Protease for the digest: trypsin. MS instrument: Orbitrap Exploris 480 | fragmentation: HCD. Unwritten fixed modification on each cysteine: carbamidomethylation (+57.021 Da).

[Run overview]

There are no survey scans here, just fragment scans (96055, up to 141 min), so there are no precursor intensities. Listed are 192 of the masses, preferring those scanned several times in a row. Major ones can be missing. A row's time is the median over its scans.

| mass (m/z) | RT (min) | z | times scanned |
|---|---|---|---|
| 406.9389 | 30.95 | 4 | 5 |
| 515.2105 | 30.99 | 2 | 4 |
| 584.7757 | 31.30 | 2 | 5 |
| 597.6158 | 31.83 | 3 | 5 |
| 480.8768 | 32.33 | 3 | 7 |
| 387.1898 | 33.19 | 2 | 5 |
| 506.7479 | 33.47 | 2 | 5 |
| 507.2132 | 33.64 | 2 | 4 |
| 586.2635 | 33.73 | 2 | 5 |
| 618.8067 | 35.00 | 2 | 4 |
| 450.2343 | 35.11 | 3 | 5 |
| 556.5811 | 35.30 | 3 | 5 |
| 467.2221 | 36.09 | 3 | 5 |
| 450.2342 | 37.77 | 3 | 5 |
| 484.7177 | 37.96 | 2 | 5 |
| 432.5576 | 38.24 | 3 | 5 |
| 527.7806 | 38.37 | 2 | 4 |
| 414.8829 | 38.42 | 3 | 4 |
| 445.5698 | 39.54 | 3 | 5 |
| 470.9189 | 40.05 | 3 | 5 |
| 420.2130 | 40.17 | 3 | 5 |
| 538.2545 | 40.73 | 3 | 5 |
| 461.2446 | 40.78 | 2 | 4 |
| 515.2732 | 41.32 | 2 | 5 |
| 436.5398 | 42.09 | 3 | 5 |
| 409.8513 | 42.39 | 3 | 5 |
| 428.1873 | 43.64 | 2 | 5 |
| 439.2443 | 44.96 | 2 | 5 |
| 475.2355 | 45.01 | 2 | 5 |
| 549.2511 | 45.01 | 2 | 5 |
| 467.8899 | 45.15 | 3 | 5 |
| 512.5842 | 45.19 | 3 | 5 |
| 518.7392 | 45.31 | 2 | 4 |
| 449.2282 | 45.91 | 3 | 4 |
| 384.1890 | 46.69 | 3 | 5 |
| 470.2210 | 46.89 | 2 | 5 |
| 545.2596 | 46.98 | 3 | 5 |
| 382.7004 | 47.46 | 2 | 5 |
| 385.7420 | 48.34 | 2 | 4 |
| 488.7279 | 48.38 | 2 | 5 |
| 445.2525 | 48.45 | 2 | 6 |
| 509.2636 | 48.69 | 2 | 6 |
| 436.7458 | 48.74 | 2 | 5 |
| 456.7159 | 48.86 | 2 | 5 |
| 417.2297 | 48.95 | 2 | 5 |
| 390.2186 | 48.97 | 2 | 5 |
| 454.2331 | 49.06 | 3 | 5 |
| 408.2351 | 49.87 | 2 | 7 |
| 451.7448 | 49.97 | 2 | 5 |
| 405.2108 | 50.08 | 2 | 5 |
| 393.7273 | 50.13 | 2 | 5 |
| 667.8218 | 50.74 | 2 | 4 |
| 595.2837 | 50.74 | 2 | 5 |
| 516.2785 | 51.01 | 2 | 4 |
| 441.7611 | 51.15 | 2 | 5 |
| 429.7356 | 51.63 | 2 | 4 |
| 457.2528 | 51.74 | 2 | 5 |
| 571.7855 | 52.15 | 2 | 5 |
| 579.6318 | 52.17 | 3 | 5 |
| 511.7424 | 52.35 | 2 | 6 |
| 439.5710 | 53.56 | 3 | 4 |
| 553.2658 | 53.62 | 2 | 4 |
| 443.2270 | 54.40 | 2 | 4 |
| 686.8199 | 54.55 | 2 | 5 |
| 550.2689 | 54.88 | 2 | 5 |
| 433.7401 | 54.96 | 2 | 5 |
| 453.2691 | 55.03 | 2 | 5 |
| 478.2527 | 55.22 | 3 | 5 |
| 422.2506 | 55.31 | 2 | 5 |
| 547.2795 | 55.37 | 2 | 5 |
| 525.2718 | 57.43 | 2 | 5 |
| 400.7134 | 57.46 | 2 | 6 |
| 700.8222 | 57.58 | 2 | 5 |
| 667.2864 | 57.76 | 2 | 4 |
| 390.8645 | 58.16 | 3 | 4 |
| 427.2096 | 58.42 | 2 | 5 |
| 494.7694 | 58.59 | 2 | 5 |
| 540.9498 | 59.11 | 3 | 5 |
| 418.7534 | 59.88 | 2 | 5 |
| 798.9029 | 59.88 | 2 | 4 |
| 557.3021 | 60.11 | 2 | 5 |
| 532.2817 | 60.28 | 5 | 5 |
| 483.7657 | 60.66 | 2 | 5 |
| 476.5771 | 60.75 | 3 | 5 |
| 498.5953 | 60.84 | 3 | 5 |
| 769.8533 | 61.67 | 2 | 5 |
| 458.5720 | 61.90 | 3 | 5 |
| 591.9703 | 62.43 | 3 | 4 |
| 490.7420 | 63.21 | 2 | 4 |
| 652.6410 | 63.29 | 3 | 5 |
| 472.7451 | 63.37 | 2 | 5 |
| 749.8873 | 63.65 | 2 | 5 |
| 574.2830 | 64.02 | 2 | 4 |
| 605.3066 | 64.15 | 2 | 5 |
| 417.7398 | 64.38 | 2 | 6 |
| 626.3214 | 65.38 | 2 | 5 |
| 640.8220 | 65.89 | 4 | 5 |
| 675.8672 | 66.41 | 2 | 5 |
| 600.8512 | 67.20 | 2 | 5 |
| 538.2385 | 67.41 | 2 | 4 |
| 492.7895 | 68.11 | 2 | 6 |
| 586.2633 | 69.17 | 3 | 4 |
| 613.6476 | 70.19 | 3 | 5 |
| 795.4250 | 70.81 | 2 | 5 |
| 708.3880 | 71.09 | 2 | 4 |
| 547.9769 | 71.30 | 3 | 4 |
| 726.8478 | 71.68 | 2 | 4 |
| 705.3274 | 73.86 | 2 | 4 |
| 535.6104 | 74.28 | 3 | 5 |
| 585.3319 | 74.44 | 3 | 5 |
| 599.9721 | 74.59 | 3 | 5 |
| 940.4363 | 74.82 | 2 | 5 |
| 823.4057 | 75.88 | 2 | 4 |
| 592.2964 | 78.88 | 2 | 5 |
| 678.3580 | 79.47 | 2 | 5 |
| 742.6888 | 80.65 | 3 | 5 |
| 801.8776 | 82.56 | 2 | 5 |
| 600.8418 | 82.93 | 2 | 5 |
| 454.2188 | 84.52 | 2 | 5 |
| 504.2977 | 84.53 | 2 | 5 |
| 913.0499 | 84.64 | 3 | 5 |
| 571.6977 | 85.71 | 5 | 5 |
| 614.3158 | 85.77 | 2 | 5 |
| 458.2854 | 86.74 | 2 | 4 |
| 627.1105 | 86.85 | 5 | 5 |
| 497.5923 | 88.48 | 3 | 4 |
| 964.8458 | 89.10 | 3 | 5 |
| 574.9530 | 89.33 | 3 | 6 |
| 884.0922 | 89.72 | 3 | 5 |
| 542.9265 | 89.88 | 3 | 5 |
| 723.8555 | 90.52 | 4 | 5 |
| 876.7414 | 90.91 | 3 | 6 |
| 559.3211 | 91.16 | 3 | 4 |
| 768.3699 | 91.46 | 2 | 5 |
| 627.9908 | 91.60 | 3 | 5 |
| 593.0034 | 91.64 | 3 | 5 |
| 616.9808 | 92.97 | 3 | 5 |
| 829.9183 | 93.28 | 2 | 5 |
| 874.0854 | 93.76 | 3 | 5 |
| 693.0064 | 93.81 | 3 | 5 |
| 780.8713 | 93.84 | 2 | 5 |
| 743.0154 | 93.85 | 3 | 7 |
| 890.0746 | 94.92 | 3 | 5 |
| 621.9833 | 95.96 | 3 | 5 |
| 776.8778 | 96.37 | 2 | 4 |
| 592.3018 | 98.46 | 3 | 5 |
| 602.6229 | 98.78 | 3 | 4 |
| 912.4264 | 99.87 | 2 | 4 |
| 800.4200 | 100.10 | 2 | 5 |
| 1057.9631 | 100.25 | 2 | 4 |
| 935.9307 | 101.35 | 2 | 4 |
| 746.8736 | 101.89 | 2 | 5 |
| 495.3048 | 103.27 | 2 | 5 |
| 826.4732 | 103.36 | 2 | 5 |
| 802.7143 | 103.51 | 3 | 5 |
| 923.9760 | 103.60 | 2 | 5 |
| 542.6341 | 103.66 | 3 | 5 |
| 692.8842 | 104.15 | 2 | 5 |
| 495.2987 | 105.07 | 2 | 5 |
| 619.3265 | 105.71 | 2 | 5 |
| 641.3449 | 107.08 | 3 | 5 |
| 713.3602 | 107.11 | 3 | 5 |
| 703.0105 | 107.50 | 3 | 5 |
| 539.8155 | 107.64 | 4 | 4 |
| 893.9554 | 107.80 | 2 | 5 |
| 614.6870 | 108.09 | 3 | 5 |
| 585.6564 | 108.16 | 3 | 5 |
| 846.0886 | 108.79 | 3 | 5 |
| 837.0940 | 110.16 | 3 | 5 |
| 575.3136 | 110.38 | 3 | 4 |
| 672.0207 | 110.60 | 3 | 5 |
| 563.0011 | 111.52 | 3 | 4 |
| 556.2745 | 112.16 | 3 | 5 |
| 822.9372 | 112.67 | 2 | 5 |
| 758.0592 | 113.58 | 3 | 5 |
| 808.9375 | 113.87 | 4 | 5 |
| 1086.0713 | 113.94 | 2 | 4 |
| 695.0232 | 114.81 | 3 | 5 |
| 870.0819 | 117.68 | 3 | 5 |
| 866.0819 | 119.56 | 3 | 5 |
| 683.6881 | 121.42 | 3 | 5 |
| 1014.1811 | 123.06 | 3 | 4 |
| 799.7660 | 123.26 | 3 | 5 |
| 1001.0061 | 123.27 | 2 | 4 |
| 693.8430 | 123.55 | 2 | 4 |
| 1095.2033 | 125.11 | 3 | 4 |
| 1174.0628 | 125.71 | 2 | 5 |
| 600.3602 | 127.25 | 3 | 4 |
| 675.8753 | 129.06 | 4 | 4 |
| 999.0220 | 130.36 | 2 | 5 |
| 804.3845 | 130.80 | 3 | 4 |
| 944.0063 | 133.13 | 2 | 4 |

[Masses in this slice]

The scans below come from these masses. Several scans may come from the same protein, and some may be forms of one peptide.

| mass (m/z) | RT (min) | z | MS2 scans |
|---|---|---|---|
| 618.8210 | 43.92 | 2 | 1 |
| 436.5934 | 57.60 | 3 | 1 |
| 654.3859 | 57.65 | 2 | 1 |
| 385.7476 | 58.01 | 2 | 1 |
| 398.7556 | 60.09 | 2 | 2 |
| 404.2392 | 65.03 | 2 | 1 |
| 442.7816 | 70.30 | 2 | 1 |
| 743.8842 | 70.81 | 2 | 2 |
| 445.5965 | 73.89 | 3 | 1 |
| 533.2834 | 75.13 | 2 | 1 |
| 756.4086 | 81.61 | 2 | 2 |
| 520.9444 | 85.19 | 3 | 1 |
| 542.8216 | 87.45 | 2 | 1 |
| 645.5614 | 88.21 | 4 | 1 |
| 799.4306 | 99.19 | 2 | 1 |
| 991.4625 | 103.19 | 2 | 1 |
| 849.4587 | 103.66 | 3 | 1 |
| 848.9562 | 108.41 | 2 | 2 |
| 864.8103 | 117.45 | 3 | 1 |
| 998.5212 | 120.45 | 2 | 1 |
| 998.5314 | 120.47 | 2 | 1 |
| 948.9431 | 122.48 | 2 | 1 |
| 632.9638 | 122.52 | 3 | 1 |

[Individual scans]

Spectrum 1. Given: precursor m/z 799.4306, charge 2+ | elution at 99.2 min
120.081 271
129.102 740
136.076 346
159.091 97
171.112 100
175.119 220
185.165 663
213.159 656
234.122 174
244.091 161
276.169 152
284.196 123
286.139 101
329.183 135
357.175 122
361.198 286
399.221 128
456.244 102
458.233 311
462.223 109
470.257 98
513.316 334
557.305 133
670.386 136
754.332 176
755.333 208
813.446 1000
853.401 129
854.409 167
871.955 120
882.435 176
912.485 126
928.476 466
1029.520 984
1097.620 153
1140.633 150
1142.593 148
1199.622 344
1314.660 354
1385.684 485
What each peak is: y1 +R = 175.119 | y7 = 813.446 | y8 +D = 928.476 | y9 +T = 1029.520 | y10 +L = 1142.593 | y11 +G = 1199.622 | y12 +D = 1314.660 | y13 +A = 1385.684 | b2 +LV = 213.159 | b3 +A = 284.196 | b4 +D = 399.221 | b5 +G = 456.244 | b7 +LT = 670.386 | a2 = 185.165 | int. VA = 171.112 | int. ADG = 244.091 | int. VAD = 286.139 | int. ADGL = 357.175
Interpretation: LVADGLTDPVELEAR, 90%

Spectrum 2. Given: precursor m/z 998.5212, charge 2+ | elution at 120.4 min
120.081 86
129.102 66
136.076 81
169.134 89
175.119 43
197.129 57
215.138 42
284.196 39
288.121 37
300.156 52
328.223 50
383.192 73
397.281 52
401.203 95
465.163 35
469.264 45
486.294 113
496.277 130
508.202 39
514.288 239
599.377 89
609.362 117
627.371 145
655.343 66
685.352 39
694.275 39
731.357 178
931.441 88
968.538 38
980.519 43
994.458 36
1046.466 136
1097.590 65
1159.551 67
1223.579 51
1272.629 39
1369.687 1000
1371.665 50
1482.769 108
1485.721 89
What each peak is: y7 = 731.357 | y9 +AE = 931.441 | y10 +D = 1046.466 | y11 +I = 1159.551 | y12 +L = 1272.629 | y13 +P = 1369.687 | y13²⁺ = 685.352 | y14 +L = 1482.769 | b3 +LGE = 300.156 | b4 +T = 401.203 | b5 +L = 514.288 | b6 +L = 627.371 | y1-H2O = 129.102 | b4-H2O = 383.192 | b5-H2O = 496.277 | b6-H2O = 609.362 | a5 = 486.294 | a6 = 599.377 | int. TL-H2O = 197.129 | int. TL = 215.138 | int. GET = 288.121 | int. TLL = 328.223
Interpretation: LGETLLPLIDAEPDSAVDK, 90%

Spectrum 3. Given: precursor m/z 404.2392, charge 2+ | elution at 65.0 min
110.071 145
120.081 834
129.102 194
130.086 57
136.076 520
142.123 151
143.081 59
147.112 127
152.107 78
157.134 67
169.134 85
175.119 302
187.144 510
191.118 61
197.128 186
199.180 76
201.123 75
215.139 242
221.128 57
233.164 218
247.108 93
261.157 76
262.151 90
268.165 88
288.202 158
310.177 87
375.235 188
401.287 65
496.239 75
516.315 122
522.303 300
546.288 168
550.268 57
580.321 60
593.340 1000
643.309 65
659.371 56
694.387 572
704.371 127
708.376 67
What each peak is: y1 +R = 175.119 | y2 +S = 262.151 | y3 +L = 375.235 | y4 +F = 522.303 | y5 +A = 593.340 | y6 +T = 694.387 | b2 +LT = 215.139 | b2-H2O = 197.128 | b3-H2O = 268.165 | a2 = 187.144 | int. LS = 201.123 | int. FL-CO = 233.164 | int. FL = 261.157 | imm F = 120.081
Interpretation: LTAFLSR, 95%

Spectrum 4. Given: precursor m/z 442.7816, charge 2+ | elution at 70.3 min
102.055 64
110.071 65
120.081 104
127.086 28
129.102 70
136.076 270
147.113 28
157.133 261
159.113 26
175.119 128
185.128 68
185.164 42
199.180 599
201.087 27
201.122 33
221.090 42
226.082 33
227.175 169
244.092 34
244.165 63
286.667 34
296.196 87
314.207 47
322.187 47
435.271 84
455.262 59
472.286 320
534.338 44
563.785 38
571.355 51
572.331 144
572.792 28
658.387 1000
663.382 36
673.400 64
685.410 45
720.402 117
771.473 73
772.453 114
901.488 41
What each peak is: y1 +R = 175.119 | y4 +PTV = 472.286 | y5 +V = 571.355 | y6 +S = 658.387 | y7 +I = 771.473 | b2 +LI = 227.175 | b3 +S = 314.207 | y4-NH3 = 455.262 | b3-H2O = 296.196 | a2 = 199.180 | int. IS = 201.122
Interpretation: LISVPTVR, 90%
Apparently also in the isolation window: ALENESIHIFR (3+, m/z 443.57): b2 = 185.128 | y2 = 322.187 | y3 = 435.271 | y4 = 572.331 | y5 = 685.410 | y7 = 901.488

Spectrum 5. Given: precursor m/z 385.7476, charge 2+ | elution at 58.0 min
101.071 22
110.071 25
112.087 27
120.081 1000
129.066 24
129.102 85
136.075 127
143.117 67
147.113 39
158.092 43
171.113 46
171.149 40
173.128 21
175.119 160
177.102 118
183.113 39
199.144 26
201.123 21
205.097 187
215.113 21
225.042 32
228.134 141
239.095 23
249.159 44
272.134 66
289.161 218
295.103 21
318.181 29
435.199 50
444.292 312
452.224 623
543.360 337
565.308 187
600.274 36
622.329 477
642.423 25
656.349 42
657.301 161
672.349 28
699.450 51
What each peak is: y1 +R = 175.119 | y4 +GLV = 444.292 | y5 +V = 543.360 | y6 +V = 642.423 | y7 +G = 699.450 | b2 +AG = 129.066 | b3 +V = 228.134 | y1-NH3 = 158.092 | a2 = 101.071 | imm R-NH3 = 112.087
Interpretation: AGVVGLVR, 99%

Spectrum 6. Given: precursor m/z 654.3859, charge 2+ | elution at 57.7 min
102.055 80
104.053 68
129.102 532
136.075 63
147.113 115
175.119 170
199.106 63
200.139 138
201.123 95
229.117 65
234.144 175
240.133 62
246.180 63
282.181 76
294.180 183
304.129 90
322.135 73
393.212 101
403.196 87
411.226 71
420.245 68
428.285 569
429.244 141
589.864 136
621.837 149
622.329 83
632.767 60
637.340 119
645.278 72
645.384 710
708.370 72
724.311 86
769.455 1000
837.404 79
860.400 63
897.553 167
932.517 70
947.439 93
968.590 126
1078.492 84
What each peak is: y1 +R = 175.119 | y7 = 769.455 | y8 +K = 897.553 | y9 +A = 968.590 | y11²⁺ +PL = 589.864 | b4 = 411.226 | b4-H2O = 393.212 | a1 = 102.055 | a2 = 199.106 | p-H2O²⁺ = 645.384 | int. AK = 200.139 | int. EV-CO = 201.123 | int. EV = 229.117 | int. PLA = 282.181
Interpretation: EPLAKPEVVAVR, 90%

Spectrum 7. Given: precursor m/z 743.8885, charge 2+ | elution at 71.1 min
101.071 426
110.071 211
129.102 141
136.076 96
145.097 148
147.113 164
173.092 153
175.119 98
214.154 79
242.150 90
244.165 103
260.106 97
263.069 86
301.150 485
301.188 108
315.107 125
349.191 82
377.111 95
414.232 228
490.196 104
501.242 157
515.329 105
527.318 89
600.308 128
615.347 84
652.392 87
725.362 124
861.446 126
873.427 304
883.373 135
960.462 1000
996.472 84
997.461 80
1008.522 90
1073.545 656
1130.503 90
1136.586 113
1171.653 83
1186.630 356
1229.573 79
What each peak is: y1 +K = 147.113 | y2 +P = 244.165 | y3 +G = 301.188 | y6 +NSL = 615.347 | y8 +EE = 873.427 | y9 +S = 960.462 | y10 +L = 1073.545 | y11 +L = 1186.630 | b2 +TA = 173.092 | b3 +Q = 301.150 | b4 +L = 414.232 | b5 +L = 527.318 | y1-H2O = 129.102 | a2 = 145.097 | int. QL-CO = 214.154 | int. QL = 242.150 | imm Q = 101.071
Interpretation: TAQLLSEENSLGPK, 99%

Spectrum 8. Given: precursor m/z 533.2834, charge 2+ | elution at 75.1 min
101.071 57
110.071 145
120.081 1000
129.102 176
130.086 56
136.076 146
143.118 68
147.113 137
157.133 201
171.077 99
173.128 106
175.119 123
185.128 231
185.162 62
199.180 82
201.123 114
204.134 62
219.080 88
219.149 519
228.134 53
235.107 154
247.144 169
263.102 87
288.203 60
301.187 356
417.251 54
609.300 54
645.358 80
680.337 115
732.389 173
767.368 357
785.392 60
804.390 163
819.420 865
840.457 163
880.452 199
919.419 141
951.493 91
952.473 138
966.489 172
What each peak is: y1 +R = 175.119 | y2 +L = 288.203 | y5 +IDE = 645.358 | y6 +S = 732.389 | y7 +S = 819.420 | y8 +F = 966.489 | b2 +VF = 247.144 | a2 = 219.149 | int. SI-CO = 173.128 | int. SI = 201.123 | int. FS = 235.107 | imm F = 120.081
Interpretation: VFSSIDELR, 99%
Apparently also in the isolation window: IAISADTFAR (2+, m/z 532.79): b2 = 185.128 | y5 = 609.300 | y6 = 680.337 | y7 = 767.368 | y8 = 880.452 | y9 = 951.493

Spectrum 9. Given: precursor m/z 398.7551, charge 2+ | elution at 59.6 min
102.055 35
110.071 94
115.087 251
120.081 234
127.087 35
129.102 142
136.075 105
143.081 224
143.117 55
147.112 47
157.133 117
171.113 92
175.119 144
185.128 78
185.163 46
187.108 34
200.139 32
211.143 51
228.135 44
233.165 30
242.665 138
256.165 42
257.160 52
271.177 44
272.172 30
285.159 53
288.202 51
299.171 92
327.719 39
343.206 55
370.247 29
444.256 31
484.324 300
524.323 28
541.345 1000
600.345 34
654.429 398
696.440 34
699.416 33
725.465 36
What each peak is: y1 +R = 175.119 | y2 +L = 288.202 | y4 +PV = 484.324 | y4²⁺ = 242.665 | y5 +G = 541.345 | y5²⁺ = 271.177 | y6 +I = 654.429 | y6²⁺ = 327.719 | y7 +A = 725.465 | b2 +AA = 143.081 | b3 +I = 256.165 | y3-NH3 = 370.247 | y5-NH3 = 524.323 | a2 = 115.087 | int. IG-CO = 143.117 | int. AI-CO = 157.133 | int. IG = 171.113 | int. AI = 185.128
Interpretation: AAIGPVLR, 50% / AALGPVLR, 50%
The sequence fits with Ile and with Leu.

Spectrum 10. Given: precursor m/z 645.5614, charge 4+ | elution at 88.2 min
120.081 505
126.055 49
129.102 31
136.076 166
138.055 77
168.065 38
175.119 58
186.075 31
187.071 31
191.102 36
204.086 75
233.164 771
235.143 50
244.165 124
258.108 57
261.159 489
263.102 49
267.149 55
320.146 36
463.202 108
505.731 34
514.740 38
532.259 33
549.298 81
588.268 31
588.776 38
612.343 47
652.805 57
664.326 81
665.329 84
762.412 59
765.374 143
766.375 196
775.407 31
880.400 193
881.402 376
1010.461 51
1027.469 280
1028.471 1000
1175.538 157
What each peak is: none
Interpretation: no reliable match
Part of the spectrum fits: IFFDTDSSSIR (2+, m/z 644.31): y1 = 175.119 | b2 = 261.159 | y5 = 549.298 | y6 = 664.326 | y7 = 765.374 | y8 = 880.400 | y9 = 1027.469

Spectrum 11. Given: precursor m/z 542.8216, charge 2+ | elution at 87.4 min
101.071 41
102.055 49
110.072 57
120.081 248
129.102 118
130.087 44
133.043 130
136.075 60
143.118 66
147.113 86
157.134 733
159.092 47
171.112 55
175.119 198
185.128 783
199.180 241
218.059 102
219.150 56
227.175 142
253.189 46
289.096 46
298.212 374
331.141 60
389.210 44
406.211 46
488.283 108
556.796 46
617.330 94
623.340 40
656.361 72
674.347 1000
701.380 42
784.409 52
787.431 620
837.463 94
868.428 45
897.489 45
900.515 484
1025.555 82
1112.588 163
What each peak is: y1 +R = 175.119 | y4 +VVD = 488.283 | y5 +E = 617.330 | y6 +G = 674.347 | y7 +L = 787.431 | y8 +L = 900.515 | b2 +AI = 185.128 | b3 +L = 298.212 | a2 = 157.134 | int. LG-CO = 143.118 | int. LG = 171.112 | int. IL-CO = 199.180 | int. IL = 227.175 | imm E = 102.055
Interpretation: AILLGEVVDR, 99%

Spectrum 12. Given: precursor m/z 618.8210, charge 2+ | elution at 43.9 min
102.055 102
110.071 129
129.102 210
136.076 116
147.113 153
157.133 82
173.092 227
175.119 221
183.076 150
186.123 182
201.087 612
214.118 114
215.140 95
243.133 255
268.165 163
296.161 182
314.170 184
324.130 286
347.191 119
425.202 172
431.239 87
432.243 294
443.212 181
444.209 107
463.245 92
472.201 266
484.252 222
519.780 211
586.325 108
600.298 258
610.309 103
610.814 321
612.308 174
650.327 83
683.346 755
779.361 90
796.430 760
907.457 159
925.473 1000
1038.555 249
What each peak is: y1 +R = 175.119 | b2 +NV = 214.118 | a2 = 186.123 | p-NH3²⁺ = 610.309 | imm E = 102.055 | imm Y = 136.076
Interpretation: NVYLSEAERR, 35%

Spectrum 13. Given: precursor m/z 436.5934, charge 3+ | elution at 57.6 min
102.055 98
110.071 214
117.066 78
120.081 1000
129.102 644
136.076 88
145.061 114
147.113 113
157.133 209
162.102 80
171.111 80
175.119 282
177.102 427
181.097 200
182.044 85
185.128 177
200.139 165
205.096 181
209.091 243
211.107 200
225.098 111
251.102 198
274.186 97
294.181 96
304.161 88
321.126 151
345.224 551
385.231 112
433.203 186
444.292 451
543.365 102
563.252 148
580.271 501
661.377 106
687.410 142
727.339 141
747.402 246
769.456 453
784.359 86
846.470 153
What each peak is: y1 +R = 175.119 | y2 +V = 274.186 | y3 +A = 345.224 | y4 +V = 444.292 | y5 +V = 543.365 | y7 +PE = 769.456 | y7²⁺ = 385.231 | b2-H2O = 209.091 | b7-H2O = 747.402 | b8-H2O = 846.470 | a1 = 102.055
Interpretation: EPLAKPEVVAVR, 99%
Apparently also in the isolation window: SGFFEER (2+, m/z 436.20): b2 = 145.061 | y2 = 304.161 | y3 = 433.203 | y4 = 580.271 | y5 = 727.339 | y6 = 784.359

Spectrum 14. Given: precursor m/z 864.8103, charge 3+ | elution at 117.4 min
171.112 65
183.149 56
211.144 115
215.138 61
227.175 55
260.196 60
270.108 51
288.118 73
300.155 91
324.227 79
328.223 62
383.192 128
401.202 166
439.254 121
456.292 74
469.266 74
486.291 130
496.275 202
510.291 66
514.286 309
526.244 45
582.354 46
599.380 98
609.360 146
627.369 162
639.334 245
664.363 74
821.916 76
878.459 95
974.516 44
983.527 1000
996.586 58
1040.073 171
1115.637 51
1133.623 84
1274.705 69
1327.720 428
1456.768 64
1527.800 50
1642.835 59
Relative to scan 2, the neutral mass is about 596.38 Da heavier. The peaks in common include that scan's b3, b4, b5 and b6. Shifted by that mass, divided by the ion's charge: that scan's y7 to 1327.720 (y13 here), y9 to 1527.800 (y15 here), y10 to 1642.835 (y16 here), y13²⁺ to 983.527 (y19²⁺ here).
What each peak is: y2 +IK = 260.196 | y11 = 1115.637 | y13 +PD = 1327.720 | y13²⁺ = 664.363 | y14 +E = 1456.768 | y15 +A = 1527.800 | y16 +D = 1642.835 | y16²⁺ = 821.916 | y17²⁺ +I = 878.459 | y19²⁺ +PL = 983.527 | y20²⁺ +L = 1040.073 | b2 +LG = 171.112 | b3 +E = 300.155 | b4 +T = 401.202 | b5 +L = 514.286 | b6 +L = 627.369 | y19-H2O²⁺ = 974.516 | b4-H2O = 383.192 | b5-H2O = 496.275 | b6-H2O = 609.360 | a5 = 486.291 | int. LP-CO = 183.149 | int. LP = 211.144 | int. TL = 215.138 | int. LL = 227.175 | int. GET-H2O = 270.108 | int. GET = 288.118 | int. LLP = 324.227 | int. TLL = 328.223 | int. PLID = 439.254 | int. PLIDA = 510.291 | int. PLIDAE = 639.334
Interpretation: LGETLLPLIDAEPDSAVDKANAVIK, 99%

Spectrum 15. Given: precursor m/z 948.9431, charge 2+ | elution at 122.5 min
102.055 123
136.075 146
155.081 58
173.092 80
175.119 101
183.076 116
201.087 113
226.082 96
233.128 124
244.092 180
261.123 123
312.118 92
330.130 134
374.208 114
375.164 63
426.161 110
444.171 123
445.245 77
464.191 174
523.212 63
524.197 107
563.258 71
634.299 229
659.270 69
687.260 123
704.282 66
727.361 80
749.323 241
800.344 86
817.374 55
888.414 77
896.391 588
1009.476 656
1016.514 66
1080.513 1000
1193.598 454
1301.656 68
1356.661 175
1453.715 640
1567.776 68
What each peak is: y1 +R = 175.119 | y3 +CE = 464.191 | y4 +V = 563.258 | y5 +A = 634.299 | y6 +D = 749.323 | y7 +F = 896.391 | y8 +L = 1009.476 | y9 +A = 1080.513 | y10 +L = 1193.598 | y11 +Y = 1356.661 | y12 +P = 1453.715 | y12²⁺ = 727.361 | b2 +EA = 201.087 | b3 +E = 330.130 | b4 +N = 444.171 | b6 +PY = 704.282 | b7 +L = 817.374 | b8 +A = 888.414 | b2-H2O = 183.076 | b3-H2O = 312.118 | b4-H2O = 426.161 | b5-H2O = 523.212 | b5-NH3 = 524.197 | b6-NH3 = 687.260 | b7-NH3 = 800.344 | a1 = 102.055 | a2 = 173.092 | int. EN-H2O = 226.082 | int. PY-CO = 233.128 | int. EN = 244.092 | int. PY = 261.123 | int. PYL = 374.208 | int. NPY = 375.164 | int. PYLA = 445.245 | imm Y = 136.075
Interpretation: EAENPYLALFDAVCER, 99%

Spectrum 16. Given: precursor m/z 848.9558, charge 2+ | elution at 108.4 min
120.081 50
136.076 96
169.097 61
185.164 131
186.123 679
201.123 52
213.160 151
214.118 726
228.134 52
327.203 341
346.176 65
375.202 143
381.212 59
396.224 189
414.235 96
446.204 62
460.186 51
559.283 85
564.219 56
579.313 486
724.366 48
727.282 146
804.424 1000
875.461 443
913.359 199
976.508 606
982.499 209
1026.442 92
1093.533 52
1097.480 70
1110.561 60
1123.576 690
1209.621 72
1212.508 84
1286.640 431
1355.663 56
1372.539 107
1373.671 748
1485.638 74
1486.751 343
What each peak is: y9 = 982.499 | y10 +Q = 1110.561 | y11 +V = 1209.621 | b3 +LFN = 375.202 | y2-NH3 = 201.123 | y10-NH3 = 1093.533 | imm F = 120.081 | imm Y = 136.076
Interpretation: LFNIVQPQTAYFGAK, 90%
Apparently also in the isolation window: LVLCDALWYCNDR (2+, m/z 849.39): b2 = 213.160 | y4 = 564.219 | y5 = 727.282 | y6 = 913.359 | y7 = 1026.442 | y8 = 1097.480 | y9 = 1212.508 | y10 = 1372.539

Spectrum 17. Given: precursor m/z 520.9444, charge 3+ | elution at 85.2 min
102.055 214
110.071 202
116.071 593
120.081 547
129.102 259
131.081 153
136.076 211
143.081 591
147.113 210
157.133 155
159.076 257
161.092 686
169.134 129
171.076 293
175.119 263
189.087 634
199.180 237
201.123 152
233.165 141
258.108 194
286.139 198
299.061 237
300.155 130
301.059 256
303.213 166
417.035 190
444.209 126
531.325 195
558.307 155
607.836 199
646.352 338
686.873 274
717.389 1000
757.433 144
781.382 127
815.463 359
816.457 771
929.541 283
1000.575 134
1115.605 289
What each peak is: y1 +R = 175.119 | y2 +K = 303.213 | y4 +VE = 531.325 | y5 +D = 646.352 | y6 +A = 717.389 | y7 +V = 816.457 | y8 +L = 929.541 | y9 +A = 1000.575 | y10 +D = 1115.605 | y10²⁺ = 558.307 | y11²⁺ +V = 607.836 | y13²⁺ +SA = 686.873 | b2 +ST = 189.087 | b2-H2O = 171.076 | b3-H2O = 258.108 | a2 = 161.092 | int. SA-CO = 131.081 | int. SA = 159.076 | int. AVD = 286.139 | int. DAL = 300.155 | imm E = 102.055
Interpretation: STSAVDALVADVEKR, 99%

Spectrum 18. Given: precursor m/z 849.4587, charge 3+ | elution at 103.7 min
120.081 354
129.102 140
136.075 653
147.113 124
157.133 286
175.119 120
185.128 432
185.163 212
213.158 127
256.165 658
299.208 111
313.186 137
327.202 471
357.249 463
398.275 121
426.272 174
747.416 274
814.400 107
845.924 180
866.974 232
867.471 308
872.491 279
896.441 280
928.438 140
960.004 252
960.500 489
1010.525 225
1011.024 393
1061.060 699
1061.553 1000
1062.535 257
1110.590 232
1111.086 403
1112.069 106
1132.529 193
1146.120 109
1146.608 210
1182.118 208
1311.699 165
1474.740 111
What each peak is: y1 +R = 175.119 | y7 = 747.416 | y15²⁺ = 866.974 | y17²⁺ +GE = 960.004 | y18²⁺ +T = 1010.525 | y19²⁺ +T = 1061.060 | y20²⁺ +V = 1110.590 | y21²⁺ +A = 1146.120 | b2 +AL = 185.128 | b3 +A = 256.165 | b4 +A = 327.202 | b5 +V = 426.272 | b13-H2O = 1311.699 | a2 = 157.133 | a4 = 299.208 | a5 = 398.275 | int. VL-CO = 185.163 | int. VL = 213.158 | imm F = 120.081 | imm Y = 136.075 | y15²⁺ M+1 = 867.471 | y17²⁺ M+1 = 960.500 | y18²⁺ M+1 = 1011.024 | y19²⁺ M+1 = 1061.553 | y20²⁺ M+1 = 1111.086
Interpretation: ALAAVTTGEPVYREEVLPGAVFTR, 90%

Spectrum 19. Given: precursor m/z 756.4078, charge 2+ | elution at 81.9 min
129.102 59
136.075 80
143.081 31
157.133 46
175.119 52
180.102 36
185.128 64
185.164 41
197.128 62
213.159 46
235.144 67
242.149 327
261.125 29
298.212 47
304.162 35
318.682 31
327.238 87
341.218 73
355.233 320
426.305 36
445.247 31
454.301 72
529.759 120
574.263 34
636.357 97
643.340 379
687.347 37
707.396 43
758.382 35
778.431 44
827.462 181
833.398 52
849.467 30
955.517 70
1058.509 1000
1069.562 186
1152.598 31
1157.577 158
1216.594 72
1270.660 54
What each peak is: y1 +R = 175.119 | y2 +E = 304.162 | y7 = 833.398 | y9 +PQ = 1058.509 | y9²⁺ = 529.759 | y10 +V = 1157.577 | y11 +I = 1270.660 | b2 +AA = 143.081 | b3 +V = 242.149 | b4 +I = 355.233 | b5 +V = 454.301 | a4 = 327.238 | a5 = 426.305 | int. VI-CO = 185.164 | int. VP = 197.128 | int. VI = 213.159
Interpretation: AAVIVPQTLDEAER, 99%
Apparently also in the isolation window: AIIM[+15.9949]NQALPIEER (2+, m/z 757.41): b2 = 185.128 | b3 = 298.212 | b4 = 445.247 | y5 = 643.340 | b6 = 687.347 | b7 = 758.382 | y7 = 827.462 | y8 = 955.517 | y9 = 1069.562 | y10 = 1216.594

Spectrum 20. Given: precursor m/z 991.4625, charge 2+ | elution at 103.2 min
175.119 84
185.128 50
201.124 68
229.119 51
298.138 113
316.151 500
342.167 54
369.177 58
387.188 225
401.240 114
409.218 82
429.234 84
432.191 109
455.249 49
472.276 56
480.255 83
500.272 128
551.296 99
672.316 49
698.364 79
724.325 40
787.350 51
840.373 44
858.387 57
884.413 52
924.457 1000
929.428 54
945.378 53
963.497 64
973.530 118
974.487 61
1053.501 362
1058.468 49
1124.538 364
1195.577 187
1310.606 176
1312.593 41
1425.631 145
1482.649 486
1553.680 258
What each peak is: y1 +R = 175.119 | y3 +SF = 409.218 | y4 +A = 480.255 | y5 +A = 551.296 | y6 +F = 698.364 | y8 +PE = 924.457 | y9 +E = 1053.501 | y10 +A = 1124.538 | y11 +A = 1195.577 | y12 +D = 1310.606 | y13 +D = 1425.631 | y14 +G = 1482.649 | y15 +A = 1553.680 | b2 +LS = 201.124 | b3 +D = 316.151 | b4 +L = 429.234 | b5 +A = 500.272 | b7 +GD = 672.316 | b8 +D = 787.350 | b9 +A = 858.387 | b10 +A = 929.428 | b11 +E = 1058.468 | b3-H2O = 298.138 | b9-H2O = 840.373 | a4 = 401.240 | a5 = 472.276 | int. LA = 185.128 | int. DL = 229.119 | int. AAEP = 369.177 | int. SDLA = 387.188
Interpretation: LSDLAGDDAAEPEFAASFR, 99%

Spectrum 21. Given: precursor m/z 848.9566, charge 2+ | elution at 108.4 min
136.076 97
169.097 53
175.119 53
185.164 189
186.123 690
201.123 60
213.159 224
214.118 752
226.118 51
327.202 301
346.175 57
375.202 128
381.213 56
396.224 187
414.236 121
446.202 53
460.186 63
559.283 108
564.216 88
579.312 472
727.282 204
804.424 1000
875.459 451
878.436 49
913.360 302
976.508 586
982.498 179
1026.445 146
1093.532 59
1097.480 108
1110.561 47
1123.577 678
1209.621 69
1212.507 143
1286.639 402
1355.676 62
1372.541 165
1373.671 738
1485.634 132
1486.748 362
The same precursor as scan 16 and at about the same time. Recurring here: that scan's b3, y9, y10 and y11.
What each peak is: y9 = 982.498 | y10 +Q = 1110.561 | y11 +V = 1209.621 | b3 +LFN = 375.202 | y2-NH3 = 201.123 | y10-NH3 = 1093.532 | imm Y = 136.076
Interpretation: LFNIVQPQTAYFGAK, 90%
Apparently also in the isolation window: LVLCDALWYCNDR (2+, m/z 849.39): y1 = 175.119 | b2 = 213.159 | y4 = 564.216 | y5 = 727.282 | y6 = 913.360 | y7 = 1026.445 | y8 = 1097.480 | y9 = 1212.507 | y10 = 1372.541 | y11 = 1485.634

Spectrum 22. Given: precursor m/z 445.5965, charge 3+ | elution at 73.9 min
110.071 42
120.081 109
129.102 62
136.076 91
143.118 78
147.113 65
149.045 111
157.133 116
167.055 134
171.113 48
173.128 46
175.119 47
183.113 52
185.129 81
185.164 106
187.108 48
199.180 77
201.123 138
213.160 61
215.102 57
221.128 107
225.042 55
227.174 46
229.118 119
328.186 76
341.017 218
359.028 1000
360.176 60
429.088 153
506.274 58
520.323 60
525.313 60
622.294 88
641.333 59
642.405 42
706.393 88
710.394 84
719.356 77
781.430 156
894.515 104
What each peak is: y1 +K = 147.113 | y5 = 525.313 | y7 +NA = 710.394 | y8 +A = 781.430 | y9 +I = 894.515 | b2 +LD = 229.118 | b3 +V = 328.186 | y1-H2O = 129.102 | a2 = 201.123 | imm H = 110.071
Interpretation: LDVIIANAGIAHK, 99%

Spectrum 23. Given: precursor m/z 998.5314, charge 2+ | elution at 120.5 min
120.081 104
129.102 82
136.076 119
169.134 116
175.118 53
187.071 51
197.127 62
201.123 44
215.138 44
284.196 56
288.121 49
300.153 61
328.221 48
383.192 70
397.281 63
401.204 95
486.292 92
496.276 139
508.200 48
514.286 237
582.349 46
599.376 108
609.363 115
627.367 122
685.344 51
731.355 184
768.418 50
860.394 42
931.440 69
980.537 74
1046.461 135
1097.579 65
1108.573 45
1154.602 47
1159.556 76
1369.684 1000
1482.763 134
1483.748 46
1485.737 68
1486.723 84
The same precursor as scan 2 and at about the same time. The peaks in common include scan 2's b6, y7, y9, y10, y11, y13, y13²⁺ and y14.
What each peak is: y7 = 731.355 | y8 +E = 860.394 | y9 +A = 931.440 | y10 +D = 1046.461 | y11 +I = 1159.556 | y13 +PL = 1369.684 | y13²⁺ = 685.344 | y14 +L = 1482.763 | b3 +LGE = 300.153 | b4 +T = 401.204 | b5 +L = 514.286 | b6 +L = 627.367 | y1-H2O = 129.102 | b4-H2O = 383.192 | b5-H2O = 496.276 | b6-H2O = 609.363 | a5 = 486.292 | a6 = 599.376 | int. GE = 187.071 | int. TL-H2O = 197.127 | int. TL = 215.138 | int. GET = 288.121 | int. TLL = 328.221
Interpretation: LGETLLPLIDAEPDSAVDK, 99%

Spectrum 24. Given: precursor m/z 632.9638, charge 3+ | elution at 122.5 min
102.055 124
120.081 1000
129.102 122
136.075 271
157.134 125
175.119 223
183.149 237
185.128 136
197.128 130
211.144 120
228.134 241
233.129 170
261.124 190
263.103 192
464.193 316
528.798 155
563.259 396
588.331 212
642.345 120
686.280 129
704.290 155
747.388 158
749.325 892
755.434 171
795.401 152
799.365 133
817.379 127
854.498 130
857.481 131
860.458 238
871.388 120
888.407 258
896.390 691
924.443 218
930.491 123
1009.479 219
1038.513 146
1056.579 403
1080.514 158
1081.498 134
Same neutral mass as scan 15, in a different charge state and at about the same time. Recurring here: scan 15's b8, y1, y3, y4, y6, y7, y8 and y9.
What each peak is: y1 +R = 175.119 | y3 +CE = 464.193 | y4 +V = 563.259 | y6 +DA = 749.325 | y7 +F = 896.390 | y8 +L = 1009.479 | y9 +A = 1080.514 | b6 = 704.290 | b7 +L = 817.379 | b8 +A = 888.407 | b6-H2O = 686.280 | b7-H2O = 799.365 | b8-NH3 = 871.388 | a1 = 102.055 | int. LA-CO = 157.134 | int. LA = 185.128 | int. PY-CO = 233.129 | int. PY = 261.124 | int. FD = 263.103 | imm F = 120.081 | imm Y = 136.075
Interpretation: EAENPYLALFDAVCER, 99%

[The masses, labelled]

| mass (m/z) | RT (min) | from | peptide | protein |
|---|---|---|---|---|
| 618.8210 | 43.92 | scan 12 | NVYLSEAERR (only a guess) | panC, if the peptide is right |
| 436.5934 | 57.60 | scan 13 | EPLAKPEVVAVR | panC |
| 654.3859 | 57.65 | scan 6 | EPLAKPEVVAVR | panC |
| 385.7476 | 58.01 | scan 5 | AGVVGLVR | Short-chain dehydrogenase/reductase (Q1M4W2) |
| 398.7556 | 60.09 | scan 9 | AAIGPVLR (I or L uncertain) | ydiU (or a close relative) |
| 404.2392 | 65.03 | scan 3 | LTAFLSR | panC |
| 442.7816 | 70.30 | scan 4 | LISVPTVR | panC |
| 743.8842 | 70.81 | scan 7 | TAQLLSEENSLGPK | Short-chain dehydrogenase/reductase (Q1M4W2) |
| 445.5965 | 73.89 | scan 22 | LDVIIANAGIAHK | Short-chain dehydrogenase/reductase (Q1M4W2) |
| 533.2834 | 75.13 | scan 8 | VFSSIDELR | panC |
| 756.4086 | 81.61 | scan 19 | AAVIVPQTLDEAER | panC |
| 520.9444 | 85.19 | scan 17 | STSAVDALVADVEKR | Short-chain dehydrogenase/reductase (Q1M4W2) |
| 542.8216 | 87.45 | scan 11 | AILLGEVVDR | ydiU |
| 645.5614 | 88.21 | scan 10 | no label | - |
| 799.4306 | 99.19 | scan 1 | LVADGLTDPVELEAR | panC |
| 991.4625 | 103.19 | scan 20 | LSDLAGDDAAEPEFAASFR | ydiU |
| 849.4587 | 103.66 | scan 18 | ALAAVTTGEPVYREEVLPGAVFTR | ydiU |
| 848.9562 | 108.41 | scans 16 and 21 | LFNIVQPQTAYFGAK | panC |
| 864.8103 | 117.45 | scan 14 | LGETLLPLIDAEPDSAVDKANAVIK | ydiU |
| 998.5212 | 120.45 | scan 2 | LGETLLPLIDAEPDSAVDK | ydiU |
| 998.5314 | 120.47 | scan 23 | LGETLLPLIDAEPDSAVDK | ydiU |
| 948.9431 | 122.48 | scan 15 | EAENPYLALFDAVCER | ydiU |
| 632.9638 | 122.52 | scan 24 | EAENPYLALFDAVCER | ydiU |

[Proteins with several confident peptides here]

- Scans 1, 3, 4, 6, 8, 13, 16, 19 and 21: 7 peptides of Pantothenate synthetase (panC, Q1M4A1, Rhizobium johnstonii). These scans cover residues 3-11, 135-149, 170-177 and 198-245 of its 303 residues. Scan 12 may belong here too.
- Scans 2, 9, 11, 14, 15, 18, 20, 23 and 24: 7 peptides of Protein nucleotidyltransferase YdiU (ydiU, Q1MJK8, Rhizobium johnstonii). These scans cover residues 100-109, 134-141, 159-182, 222-237, 309-333 and 385-403 of its 500 residues. 1 of the peptides could also come from a close relative.
- Scans 5, 7, 17 and 22: 4 peptides of Short-chain dehydrogenase/reductase (pRL120143, Q1M4W2, Rhizobium johnstonii). These scans cover residues 68-82, 86-98, 163-170 and 193-206 of its 257 residues.